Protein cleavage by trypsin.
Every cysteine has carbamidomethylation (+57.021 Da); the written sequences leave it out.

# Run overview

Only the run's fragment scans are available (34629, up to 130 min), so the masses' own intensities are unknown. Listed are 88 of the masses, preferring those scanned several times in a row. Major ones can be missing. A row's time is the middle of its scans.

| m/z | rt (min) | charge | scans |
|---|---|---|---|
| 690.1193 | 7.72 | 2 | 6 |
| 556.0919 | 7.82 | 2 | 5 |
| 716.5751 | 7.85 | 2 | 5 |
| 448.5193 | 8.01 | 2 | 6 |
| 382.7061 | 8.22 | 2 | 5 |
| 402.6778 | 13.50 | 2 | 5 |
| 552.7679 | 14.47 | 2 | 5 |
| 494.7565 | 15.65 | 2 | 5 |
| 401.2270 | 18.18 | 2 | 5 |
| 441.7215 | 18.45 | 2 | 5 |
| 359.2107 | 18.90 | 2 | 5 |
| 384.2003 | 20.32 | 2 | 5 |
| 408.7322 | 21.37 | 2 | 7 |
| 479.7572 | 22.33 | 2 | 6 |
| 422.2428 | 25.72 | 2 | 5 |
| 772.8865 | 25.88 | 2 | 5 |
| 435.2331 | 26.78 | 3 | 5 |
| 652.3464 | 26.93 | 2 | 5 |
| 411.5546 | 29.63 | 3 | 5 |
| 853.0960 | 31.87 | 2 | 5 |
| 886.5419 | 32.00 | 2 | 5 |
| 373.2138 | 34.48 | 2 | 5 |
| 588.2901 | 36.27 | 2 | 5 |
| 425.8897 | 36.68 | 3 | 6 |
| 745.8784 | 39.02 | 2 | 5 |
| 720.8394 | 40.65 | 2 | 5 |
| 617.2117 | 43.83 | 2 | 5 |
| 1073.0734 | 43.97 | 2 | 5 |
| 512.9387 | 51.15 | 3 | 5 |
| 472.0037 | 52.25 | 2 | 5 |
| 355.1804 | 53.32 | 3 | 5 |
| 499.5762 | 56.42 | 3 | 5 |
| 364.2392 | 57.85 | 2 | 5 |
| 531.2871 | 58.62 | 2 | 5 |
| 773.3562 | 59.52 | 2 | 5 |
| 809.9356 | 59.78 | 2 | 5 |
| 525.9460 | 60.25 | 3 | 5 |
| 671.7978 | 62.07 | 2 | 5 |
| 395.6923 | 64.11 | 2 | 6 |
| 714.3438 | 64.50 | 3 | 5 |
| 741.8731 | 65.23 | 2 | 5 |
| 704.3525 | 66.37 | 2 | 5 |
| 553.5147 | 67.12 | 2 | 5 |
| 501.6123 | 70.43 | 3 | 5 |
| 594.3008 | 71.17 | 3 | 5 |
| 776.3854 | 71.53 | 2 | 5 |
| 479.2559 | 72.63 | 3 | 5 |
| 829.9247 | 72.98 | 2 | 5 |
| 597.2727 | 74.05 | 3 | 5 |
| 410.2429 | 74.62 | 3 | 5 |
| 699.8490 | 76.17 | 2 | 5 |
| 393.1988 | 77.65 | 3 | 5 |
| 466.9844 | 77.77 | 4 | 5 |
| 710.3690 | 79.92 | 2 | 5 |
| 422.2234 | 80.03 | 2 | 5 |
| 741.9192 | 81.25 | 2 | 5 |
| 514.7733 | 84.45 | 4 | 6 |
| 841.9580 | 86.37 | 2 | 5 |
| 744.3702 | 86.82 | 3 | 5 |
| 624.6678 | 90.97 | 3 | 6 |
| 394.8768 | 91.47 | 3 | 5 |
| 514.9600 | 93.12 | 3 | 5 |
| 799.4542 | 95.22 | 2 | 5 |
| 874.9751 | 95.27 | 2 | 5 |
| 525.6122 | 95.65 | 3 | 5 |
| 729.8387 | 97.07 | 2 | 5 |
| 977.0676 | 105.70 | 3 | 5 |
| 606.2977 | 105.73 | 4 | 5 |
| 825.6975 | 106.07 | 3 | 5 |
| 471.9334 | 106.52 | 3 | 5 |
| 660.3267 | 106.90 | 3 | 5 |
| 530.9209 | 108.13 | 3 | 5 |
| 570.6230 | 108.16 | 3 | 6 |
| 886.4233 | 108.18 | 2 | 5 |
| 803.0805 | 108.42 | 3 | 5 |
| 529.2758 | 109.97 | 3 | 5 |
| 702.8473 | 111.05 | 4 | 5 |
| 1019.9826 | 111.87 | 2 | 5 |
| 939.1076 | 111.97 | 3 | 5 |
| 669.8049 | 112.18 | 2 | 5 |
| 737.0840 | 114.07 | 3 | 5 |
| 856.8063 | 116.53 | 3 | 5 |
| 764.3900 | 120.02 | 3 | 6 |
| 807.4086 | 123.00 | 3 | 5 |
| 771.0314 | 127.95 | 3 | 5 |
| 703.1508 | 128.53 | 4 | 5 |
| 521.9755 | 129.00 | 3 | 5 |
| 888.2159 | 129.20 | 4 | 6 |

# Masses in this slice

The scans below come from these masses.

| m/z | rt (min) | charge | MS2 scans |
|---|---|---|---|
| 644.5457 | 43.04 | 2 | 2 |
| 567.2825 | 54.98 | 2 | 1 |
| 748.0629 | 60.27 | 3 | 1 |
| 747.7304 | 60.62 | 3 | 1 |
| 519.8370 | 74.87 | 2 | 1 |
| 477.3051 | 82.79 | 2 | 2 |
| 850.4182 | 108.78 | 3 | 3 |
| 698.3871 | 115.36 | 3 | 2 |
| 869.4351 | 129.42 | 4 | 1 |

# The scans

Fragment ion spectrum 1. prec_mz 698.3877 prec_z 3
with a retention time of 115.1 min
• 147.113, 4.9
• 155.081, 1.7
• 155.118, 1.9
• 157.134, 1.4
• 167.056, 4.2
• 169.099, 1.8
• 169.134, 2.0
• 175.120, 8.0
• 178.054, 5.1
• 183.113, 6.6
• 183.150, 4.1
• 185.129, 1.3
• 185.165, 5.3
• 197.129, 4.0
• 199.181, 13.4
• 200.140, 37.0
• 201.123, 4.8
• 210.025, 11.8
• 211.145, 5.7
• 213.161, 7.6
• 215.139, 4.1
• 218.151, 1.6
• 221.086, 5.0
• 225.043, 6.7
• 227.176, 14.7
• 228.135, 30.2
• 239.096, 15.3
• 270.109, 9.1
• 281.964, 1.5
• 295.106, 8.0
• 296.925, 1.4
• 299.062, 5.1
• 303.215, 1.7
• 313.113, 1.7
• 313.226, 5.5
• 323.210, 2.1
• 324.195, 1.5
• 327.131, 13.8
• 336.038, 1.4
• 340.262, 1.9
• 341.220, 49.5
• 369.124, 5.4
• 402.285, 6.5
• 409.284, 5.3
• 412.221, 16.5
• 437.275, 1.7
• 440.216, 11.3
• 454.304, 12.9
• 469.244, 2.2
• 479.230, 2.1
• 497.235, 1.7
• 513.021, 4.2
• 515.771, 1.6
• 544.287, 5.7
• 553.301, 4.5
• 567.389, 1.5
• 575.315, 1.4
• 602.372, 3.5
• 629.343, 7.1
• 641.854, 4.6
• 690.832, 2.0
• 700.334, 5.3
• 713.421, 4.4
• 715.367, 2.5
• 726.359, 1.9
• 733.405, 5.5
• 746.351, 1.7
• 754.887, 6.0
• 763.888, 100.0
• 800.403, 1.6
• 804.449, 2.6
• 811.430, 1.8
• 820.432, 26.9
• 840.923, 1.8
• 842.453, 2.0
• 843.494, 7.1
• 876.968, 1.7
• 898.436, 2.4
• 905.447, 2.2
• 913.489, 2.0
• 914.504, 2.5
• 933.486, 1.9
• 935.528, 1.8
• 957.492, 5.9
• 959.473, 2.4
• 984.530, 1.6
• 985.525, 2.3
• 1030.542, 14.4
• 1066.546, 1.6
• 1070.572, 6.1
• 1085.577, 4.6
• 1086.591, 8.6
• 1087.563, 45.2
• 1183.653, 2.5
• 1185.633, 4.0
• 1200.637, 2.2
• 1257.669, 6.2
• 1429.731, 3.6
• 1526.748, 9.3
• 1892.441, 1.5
Fragment annotation: y1 +K = 147.113; y2 +R = 303.215; y3 +V = 402.285; y5 +AE = 602.372; y6 +M = 733.405; y7 +A = 804.449; y8 +E = 933.486; y9 +P = 1030.542; y9^2+ = 515.771; y10 +G = 1087.563; y10^2+ = 544.287; y11 +I = 1200.637; y12 +G = 1257.669; y12^2+ = 629.343; y14 +GD = 1429.731; y14^2+ = 715.367; y15 +P = 1526.748; y15^2+ = 763.888; y16^2+ +L = 820.432; y17^2+ +L = 876.968; b2 +NL = 228.135; b3 +L = 341.220; b4 +L = 454.304; b5 +L = 567.389; y15-H2O^2+ = 754.887; y16-H2O^2+ = 811.430; b3-H2O = 323.210; b3-NH3 = 324.195; b4-NH3 = 437.275; a2 = 200.140; a3 = 313.226; internal PG = 155.081; internal LP-CO = 183.150; internal LL-CO = 199.181; internal LP = 211.145; internal LL = 227.176; internal PGD = 270.109; internal PGDG = 327.131; internal LLL = 340.262; internal PGDGI = 440.216; internal PGDGIG = 497.235
Best hit: NLLLLPGDGIGPEAMAEVRK
Conf.: very high, 99%
Also possible: none

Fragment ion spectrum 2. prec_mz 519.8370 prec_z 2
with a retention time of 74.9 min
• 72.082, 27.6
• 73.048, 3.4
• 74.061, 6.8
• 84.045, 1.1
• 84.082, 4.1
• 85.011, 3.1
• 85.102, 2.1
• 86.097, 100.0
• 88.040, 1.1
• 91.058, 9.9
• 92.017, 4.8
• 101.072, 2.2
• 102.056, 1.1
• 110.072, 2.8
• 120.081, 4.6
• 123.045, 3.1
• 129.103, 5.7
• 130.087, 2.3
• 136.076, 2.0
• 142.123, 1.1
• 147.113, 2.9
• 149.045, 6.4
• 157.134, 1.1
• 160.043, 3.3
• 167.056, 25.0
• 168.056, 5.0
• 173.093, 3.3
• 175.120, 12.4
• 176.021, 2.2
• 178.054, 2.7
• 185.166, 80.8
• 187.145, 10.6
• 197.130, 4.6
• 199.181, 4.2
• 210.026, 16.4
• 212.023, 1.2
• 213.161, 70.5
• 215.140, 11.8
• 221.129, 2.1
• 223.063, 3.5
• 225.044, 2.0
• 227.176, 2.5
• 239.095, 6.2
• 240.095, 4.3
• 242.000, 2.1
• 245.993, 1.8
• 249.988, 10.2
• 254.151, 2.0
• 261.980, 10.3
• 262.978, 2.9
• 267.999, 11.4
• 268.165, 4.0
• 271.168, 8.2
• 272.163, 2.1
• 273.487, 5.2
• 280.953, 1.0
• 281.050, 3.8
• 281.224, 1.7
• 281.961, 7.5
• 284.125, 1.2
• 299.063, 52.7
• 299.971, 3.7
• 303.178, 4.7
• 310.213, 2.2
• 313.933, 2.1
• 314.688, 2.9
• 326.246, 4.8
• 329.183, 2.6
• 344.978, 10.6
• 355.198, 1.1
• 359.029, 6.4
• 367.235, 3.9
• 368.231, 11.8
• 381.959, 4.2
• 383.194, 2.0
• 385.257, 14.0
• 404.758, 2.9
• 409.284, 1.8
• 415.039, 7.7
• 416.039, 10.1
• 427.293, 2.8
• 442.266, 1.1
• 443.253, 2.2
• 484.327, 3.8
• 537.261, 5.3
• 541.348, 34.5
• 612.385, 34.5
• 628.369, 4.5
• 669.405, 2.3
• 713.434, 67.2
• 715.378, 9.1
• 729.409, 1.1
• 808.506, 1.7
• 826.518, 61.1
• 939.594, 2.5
Fragment annotation: y1 +R = 175.120; y3 +PL = 385.257; y4 +V = 484.327; y5 +G = 541.348; y6 +A = 612.385; y7 +T = 713.434; y8 +I = 826.518; b2 +VI = 213.161; b3 +I = 326.246; b4 +T = 427.293; y3-NH3 = 368.231; y8-H2O = 808.506; y8-H2O^2+ = 404.758; b4-H2O = 409.284; a2 = 185.166; internal TA = 173.093; internal IT-CO = 187.145; internal VP = 197.130; internal II-CO = 199.181; internal IT = 215.140; internal II = 227.176; internal GVP = 254.151; internal VPL = 310.213; internal TAGV = 329.183; internal GVPL = 367.235; V immonium = 72.082; T immonium = 74.061; L/I immonium = 86.097
Best hit: VIITAGVPLR
Conf.: very high, 99%
Also possible: none

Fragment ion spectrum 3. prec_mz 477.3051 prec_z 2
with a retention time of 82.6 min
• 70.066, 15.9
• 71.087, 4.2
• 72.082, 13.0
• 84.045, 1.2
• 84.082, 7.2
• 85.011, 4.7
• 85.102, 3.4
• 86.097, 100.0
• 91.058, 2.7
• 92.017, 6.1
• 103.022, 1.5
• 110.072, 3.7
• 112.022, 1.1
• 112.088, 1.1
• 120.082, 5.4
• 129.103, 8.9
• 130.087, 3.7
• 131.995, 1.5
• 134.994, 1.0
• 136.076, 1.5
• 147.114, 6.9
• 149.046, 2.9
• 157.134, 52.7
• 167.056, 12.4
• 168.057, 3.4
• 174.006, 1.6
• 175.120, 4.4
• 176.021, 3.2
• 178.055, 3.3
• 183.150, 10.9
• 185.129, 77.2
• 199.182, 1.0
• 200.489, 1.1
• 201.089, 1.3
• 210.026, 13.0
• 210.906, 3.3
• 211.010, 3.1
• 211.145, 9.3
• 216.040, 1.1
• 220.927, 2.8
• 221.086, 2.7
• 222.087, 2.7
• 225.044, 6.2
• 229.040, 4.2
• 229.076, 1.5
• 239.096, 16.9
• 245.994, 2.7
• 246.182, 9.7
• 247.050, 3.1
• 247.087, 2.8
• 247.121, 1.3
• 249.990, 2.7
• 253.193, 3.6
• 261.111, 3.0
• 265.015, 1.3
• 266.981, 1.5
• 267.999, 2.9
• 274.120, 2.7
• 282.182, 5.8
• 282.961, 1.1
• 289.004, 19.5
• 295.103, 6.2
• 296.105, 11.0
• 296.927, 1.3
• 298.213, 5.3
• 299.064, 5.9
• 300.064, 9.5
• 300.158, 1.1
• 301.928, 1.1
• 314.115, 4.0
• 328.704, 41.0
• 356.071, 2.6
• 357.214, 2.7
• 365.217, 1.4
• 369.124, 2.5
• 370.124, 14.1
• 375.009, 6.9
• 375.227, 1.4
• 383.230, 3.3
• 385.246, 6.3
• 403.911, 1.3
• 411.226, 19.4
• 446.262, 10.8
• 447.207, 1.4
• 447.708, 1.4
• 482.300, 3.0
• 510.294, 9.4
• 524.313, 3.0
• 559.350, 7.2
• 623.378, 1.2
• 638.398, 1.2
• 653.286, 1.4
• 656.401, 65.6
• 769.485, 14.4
Fragment annotation: y1 +K = 147.114; y2 +V = 246.182; y3 +E = 375.227; y4 +A = 446.262; y5 +L = 559.350; y6 +P = 656.401; y6^2+ = 328.704; y7 +L = 769.485; y7^2+ = 385.246; b2 +AL = 185.129; b3 +L = 298.213; y1-H2O = 129.103; y1-NH3 = 130.087; y3-H2O = 357.214; a2 = 157.134; internal LP-CO = 183.150; internal AE = 201.089; internal LP = 211.145; internal PLA = 282.182; internal AEV = 300.158; internal PLAE = 411.226; internal PLAEV = 510.294; P immonium = 70.066; V immonium = 72.082; E-H2O immonium = 84.045; K-NH3 immonium = 84.082; L/I immonium = 86.097
Best hit: ALLPLAEVK
Conf.: very high, 99%
Also possible: none

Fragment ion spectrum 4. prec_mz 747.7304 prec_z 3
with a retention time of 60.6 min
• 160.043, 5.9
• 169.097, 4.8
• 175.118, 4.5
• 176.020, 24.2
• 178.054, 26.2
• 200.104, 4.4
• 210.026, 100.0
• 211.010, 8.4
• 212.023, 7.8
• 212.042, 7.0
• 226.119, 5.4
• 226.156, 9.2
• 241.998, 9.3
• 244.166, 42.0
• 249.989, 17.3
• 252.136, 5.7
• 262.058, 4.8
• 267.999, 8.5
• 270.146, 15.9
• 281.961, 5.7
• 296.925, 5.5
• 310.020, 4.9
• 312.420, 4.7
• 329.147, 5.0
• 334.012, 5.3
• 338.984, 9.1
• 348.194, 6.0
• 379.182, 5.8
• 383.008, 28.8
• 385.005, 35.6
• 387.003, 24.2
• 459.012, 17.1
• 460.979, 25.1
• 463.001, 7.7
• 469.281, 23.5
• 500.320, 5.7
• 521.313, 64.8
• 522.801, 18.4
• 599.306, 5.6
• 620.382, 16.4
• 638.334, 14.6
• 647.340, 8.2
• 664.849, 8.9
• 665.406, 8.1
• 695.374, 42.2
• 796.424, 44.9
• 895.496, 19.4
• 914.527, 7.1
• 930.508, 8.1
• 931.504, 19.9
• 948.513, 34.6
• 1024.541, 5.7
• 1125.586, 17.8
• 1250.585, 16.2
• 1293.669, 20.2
Fragment annotation: y2 +PK = 244.166; y4 +PQ = 469.281; y6 +PE = 695.374; y6^2+ = 348.194; y7 +T = 796.424; y8 +V = 895.496; y9 +E = 1024.541; y10 +T = 1125.586; y12 +PA = 1293.669; y12^2+ = 647.340; b2 +QA = 200.104; b3 +E = 329.147; b9 = 948.513; y2-H2O = 226.156; y12-H2O^2+ = 638.334; b9-H2O = 930.508; b9-NH3 = 931.504; b13-H2O^2+ = 664.849; internal PAT-H2O = 252.136; internal PAT = 270.146; internal PKPTP = 521.313; internal PATEVT = 599.306; internal PKPTPV = 620.382
Best hit: QAEPKPTPVPATEVTPEPQPK
Conf.: very high, 99%
Also possible: none

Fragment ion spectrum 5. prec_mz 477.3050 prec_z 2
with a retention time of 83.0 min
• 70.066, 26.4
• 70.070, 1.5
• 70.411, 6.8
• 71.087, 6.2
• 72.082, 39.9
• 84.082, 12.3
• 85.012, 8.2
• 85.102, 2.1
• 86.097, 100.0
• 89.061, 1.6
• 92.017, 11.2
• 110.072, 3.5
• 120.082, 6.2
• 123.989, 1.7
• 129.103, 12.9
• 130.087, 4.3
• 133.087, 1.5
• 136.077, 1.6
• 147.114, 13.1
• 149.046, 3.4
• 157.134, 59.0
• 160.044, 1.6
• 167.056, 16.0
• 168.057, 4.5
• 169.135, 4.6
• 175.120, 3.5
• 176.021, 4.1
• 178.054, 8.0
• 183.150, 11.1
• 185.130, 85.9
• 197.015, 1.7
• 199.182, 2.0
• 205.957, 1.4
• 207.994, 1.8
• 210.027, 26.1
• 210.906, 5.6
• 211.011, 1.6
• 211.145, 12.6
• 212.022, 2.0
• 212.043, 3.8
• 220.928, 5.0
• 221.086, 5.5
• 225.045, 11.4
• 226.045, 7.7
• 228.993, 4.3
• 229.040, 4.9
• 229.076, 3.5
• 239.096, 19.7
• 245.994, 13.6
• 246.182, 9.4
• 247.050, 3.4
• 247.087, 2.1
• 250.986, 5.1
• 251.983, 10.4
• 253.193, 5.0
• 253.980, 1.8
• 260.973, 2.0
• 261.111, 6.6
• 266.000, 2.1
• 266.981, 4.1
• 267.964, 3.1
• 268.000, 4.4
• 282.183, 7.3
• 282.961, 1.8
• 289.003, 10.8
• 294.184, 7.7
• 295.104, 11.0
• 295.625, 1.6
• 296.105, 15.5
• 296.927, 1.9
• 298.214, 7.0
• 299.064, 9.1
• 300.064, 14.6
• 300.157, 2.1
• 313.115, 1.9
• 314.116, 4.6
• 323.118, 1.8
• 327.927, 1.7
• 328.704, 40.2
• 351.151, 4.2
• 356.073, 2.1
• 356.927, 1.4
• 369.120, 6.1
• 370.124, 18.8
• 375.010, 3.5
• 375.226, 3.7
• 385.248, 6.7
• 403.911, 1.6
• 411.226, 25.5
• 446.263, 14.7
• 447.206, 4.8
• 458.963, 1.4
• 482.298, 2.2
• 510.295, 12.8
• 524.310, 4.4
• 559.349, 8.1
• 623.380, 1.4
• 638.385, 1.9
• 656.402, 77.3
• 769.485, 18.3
The same precursor as scan 3 and at about the same time. Shared peaks include that scan's y2, y3, y4, y5, y6, y6^2+, y7 and y7^2+.
Fragment annotation: y1 +K = 147.114; y2 +V = 246.182; y3 +E = 375.226; y4 +A = 446.263; y5 +L = 559.349; y6 +P = 656.402; y6^2+ = 328.704; y7 +L = 769.485; y7^2+ = 385.248; b2 +AL = 185.130; b3 +L = 298.214; y1-H2O = 129.103; y1-NH3 = 130.087; y6-H2O = 638.385; a2 = 157.134; internal LP-CO = 183.150; internal LP = 211.145; internal PLA = 282.183; internal AEV = 300.157; internal PLAE = 411.226; internal PLAEV = 510.295; P immonium = 70.066; V immonium = 72.082; K-NH3 immonium = 84.082; L/I immonium = 86.097
Best hit: ALLPLAEVK
Conf.: very high, 99%
Also possible: none

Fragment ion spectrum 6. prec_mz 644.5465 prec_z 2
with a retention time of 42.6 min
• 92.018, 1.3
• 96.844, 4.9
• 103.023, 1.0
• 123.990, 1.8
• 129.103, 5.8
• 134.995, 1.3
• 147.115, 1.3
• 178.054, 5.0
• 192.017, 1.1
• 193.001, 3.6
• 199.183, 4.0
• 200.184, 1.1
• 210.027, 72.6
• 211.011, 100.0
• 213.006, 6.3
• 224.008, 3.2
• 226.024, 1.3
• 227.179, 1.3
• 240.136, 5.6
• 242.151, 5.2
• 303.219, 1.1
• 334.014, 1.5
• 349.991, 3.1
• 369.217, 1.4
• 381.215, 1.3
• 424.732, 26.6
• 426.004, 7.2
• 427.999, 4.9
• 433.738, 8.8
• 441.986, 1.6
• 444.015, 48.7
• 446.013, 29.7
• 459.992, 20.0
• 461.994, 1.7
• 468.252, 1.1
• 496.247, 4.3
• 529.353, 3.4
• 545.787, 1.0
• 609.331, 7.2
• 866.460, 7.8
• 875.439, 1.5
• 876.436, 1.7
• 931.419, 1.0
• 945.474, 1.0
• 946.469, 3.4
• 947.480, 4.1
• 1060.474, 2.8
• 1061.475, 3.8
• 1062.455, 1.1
Fragment annotation: none
Best hit: unidentified

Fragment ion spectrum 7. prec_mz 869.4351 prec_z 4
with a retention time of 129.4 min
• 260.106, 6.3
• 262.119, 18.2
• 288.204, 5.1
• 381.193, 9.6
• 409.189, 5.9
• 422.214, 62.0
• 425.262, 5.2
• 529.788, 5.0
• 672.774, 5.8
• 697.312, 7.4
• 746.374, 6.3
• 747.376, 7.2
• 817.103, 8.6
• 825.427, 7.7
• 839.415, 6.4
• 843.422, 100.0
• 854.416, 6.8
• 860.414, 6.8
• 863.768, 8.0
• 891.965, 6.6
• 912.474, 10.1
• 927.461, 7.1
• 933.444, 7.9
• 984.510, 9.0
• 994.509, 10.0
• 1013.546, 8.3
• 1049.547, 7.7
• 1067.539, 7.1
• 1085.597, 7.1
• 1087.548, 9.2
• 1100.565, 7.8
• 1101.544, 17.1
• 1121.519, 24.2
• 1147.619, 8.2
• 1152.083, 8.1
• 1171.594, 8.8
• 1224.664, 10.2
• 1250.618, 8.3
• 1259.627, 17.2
Fragment annotation: y7 = 746.374; y8 +P = 843.422; y8^2+ = 422.214; y10 +GL = 1013.546; y11 +S = 1100.565; y12 +A = 1171.594; b3 +GFG = 262.119; b4 +F = 409.189; b21^2+ = 1087.548; b22^2+ +Q[Deamidated] = 1152.083; b25^2+ +ASG = 1259.627; y8-H2O = 825.427; b25-H2O^2+ = 1250.618; a4 = 381.193; y7 M+1 = 747.376
Best hit: GFGFITPDDGAKDVFVHISAVQ[Deamidated]ASGLPGLEDGQK at M+1
Conf.: high, 85%
Also possible: other [very low, 15%]

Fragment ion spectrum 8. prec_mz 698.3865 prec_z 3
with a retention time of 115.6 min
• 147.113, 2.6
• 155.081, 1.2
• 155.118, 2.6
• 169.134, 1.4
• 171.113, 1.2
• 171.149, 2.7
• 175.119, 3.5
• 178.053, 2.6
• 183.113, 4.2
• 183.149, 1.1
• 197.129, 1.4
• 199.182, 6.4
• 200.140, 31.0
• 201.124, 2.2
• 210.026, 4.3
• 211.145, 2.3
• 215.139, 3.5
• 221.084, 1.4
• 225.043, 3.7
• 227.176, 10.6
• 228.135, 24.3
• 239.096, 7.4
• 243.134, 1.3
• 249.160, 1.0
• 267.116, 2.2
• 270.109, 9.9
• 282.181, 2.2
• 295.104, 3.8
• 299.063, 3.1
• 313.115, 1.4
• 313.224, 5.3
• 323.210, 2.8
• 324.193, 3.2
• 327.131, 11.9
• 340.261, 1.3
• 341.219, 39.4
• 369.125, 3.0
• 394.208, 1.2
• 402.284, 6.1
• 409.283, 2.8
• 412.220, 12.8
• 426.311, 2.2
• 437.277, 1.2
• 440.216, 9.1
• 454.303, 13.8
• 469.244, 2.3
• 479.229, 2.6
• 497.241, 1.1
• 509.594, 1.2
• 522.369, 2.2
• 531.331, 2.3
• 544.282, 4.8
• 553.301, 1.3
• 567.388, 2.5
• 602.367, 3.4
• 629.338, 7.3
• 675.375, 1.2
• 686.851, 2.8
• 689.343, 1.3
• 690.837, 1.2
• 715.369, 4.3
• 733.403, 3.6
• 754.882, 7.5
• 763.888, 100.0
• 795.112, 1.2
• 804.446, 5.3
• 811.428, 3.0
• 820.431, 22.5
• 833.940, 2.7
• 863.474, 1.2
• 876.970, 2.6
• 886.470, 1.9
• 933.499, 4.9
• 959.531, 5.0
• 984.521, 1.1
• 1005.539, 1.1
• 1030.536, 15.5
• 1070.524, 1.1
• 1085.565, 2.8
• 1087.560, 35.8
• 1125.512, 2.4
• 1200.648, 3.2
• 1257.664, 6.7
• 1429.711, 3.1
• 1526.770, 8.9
The same precursor as scan 1. Shared peaks include scan 1's y12, y12^2+, y14, y14^2+, y15, y15^2+, y16^2+ and y17^2+.
Fragment annotation: y1 +K = 147.113; y3 +VR = 402.284; y4 +E = 531.331; y5 +A = 602.367; y6 +M = 733.403; y7 +A = 804.446; y9 +PE = 1030.536; y10 +G = 1087.560; y10^2+ = 544.282; y11 +I = 1200.648; y12 +G = 1257.664; y12^2+ = 629.338; y13^2+ +D = 686.851; y14 +G = 1429.711; y14^2+ = 715.369; y15 +P = 1526.770; y15^2+ = 763.888; y16^2+ +L = 820.431; y17^2+ +L = 876.970; b2 +NL = 228.135; b3 +L = 341.219; b4 +L = 454.303; b5 +L = 567.388; y7-NH3^2+ = 394.208; y10-NH3 = 1070.524; y15-H2O^2+ = 754.882; y16-H2O^2+ = 811.428; b3-H2O = 323.210; b3-NH3 = 324.193; b4-NH3 = 437.277; a2 = 200.140; a3 = 313.224; a4 = 426.311; internal PG = 155.081; internal GI = 171.113; internal LP-CO = 183.149; internal LL-CO = 199.182; internal LP = 211.145; internal LL = 227.176; internal PGD = 270.109; internal PGDG = 327.131; internal LLL = 340.261; internal PGDGI = 440.216; internal PGDGIG = 497.241
Best hit: NLLLLPGDGIGPEAMAEVRK
Conf.: very high, 99%
Also possible: none

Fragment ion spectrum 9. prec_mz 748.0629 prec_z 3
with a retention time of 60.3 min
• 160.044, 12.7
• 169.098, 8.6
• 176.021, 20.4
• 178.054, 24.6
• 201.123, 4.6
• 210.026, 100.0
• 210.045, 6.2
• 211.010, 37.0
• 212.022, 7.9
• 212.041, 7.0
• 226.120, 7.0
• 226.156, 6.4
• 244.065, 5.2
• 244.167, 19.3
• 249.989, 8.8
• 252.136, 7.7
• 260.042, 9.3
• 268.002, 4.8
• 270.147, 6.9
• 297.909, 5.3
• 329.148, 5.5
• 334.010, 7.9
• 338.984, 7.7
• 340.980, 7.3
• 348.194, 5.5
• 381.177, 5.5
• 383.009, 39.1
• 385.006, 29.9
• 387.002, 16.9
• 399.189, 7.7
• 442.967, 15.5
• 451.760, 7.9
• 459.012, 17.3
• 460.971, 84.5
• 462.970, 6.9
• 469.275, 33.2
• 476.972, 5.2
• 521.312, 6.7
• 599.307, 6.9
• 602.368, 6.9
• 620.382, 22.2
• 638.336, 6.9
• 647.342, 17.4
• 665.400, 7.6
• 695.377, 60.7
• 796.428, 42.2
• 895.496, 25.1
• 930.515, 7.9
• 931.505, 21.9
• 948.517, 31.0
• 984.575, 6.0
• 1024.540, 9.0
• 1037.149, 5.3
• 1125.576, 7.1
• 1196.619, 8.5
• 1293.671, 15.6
Fragment annotation: y2 +PK = 244.167; y4 +PQ = 469.275; y6 +PE = 695.377; y6^2+ = 348.194; y7 +T = 796.428; y8 +V = 895.496; y9 +E = 1024.540; y10 +T = 1125.576; y11 +A = 1196.619; y12 +P = 1293.671; y12^2+ = 647.342; b3 +QAE = 329.148; b9 = 948.517; y2-H2O = 226.156; y12-H2O^2+ = 638.336; b9-H2O = 930.515; b9-NH3 = 931.505; internal PAT-H2O = 252.136; internal PAT = 270.147; internal PATE = 399.189; internal PKPTP = 521.312; internal PATEVT = 599.307; internal PKPTPV = 620.382
Best hit: QAEPKPTPVPATEVTPEPQPK at M+1
Conf.: very high, 99%
Also possible: none

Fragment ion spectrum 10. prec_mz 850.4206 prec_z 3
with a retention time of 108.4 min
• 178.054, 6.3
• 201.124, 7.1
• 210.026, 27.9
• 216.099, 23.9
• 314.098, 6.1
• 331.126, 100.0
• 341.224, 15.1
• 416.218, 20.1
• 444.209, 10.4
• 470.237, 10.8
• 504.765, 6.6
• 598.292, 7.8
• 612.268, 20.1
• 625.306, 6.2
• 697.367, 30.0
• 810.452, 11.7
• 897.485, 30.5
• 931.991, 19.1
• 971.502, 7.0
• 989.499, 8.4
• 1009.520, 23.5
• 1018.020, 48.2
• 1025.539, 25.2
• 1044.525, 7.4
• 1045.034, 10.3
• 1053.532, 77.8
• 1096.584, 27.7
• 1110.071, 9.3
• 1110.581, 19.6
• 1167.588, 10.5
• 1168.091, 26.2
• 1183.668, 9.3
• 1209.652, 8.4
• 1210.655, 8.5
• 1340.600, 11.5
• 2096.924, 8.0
Fragment annotation: none
Best hit: no peptide assigned

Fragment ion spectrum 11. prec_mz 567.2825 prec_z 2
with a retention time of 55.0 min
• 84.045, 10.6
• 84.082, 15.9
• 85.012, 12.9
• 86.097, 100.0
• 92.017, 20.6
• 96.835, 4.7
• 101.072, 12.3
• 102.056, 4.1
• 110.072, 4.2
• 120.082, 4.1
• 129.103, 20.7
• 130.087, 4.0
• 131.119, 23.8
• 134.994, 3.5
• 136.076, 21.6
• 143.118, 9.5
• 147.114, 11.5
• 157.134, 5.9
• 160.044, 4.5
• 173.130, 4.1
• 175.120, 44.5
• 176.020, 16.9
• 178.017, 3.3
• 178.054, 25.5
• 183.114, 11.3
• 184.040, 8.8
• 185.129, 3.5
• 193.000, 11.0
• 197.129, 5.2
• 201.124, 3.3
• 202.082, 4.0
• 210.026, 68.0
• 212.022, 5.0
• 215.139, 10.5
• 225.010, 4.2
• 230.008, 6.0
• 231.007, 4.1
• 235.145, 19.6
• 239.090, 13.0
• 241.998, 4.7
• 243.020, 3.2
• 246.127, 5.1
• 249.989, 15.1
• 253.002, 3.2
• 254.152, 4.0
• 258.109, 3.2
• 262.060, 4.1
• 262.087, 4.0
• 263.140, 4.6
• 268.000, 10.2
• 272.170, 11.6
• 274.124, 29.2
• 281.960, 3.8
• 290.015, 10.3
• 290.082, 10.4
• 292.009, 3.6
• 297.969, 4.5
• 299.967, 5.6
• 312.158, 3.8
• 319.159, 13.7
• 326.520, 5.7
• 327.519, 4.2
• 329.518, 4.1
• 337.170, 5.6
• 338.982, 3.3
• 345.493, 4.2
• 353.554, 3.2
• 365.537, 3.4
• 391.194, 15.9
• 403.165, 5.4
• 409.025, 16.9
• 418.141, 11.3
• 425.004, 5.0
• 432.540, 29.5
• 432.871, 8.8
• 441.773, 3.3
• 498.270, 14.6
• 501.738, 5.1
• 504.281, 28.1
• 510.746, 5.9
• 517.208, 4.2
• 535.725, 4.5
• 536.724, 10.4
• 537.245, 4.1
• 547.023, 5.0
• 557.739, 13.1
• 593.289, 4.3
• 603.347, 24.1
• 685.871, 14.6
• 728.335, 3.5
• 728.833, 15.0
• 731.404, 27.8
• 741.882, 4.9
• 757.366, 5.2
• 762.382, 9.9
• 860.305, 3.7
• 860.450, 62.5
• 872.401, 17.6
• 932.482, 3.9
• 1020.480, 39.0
Fragment annotation: y1 +R = 175.120; y3 +TD = 391.194; y4 +L = 504.281; y5 +V = 603.347; y6 +Q = 731.404; y7 +E = 860.450; y8 +C = 1020.480; y8^2+ = 510.746; b2 +IC = 274.124; b3 +E = 403.165; y8-H2O^2+ = 501.738; a2 = 246.127; internal CEQ = 418.141; internal CEQV = 517.208; E-H2O immonium = 84.045; L/I immonium = 86.097; Q immonium = 101.072; E immonium = 102.056
Best hit: ICEQVLTDR
Conf.: very high, 99%
Also possible: none

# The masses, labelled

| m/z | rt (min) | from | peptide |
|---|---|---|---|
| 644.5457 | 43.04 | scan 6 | unknown |
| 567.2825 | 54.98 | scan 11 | ICEQVLTDR |
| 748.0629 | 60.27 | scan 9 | QAEPKPTPVPATEVTPEPQPK at M+1 |
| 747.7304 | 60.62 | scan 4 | QAEPKPTPVPATEVTPEPQPK |
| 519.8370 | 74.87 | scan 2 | VIITAGVPLR |
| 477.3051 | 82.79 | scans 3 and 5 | ALLPLAEVK |
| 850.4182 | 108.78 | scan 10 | unknown |
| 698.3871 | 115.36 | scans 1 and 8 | NLLLLPGDGIGPEAMAEVRK |
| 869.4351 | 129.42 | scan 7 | GFGFITPDDGAKDVFVHISAVQ[Deamidated]ASGLPGLEDGQK at M+1 |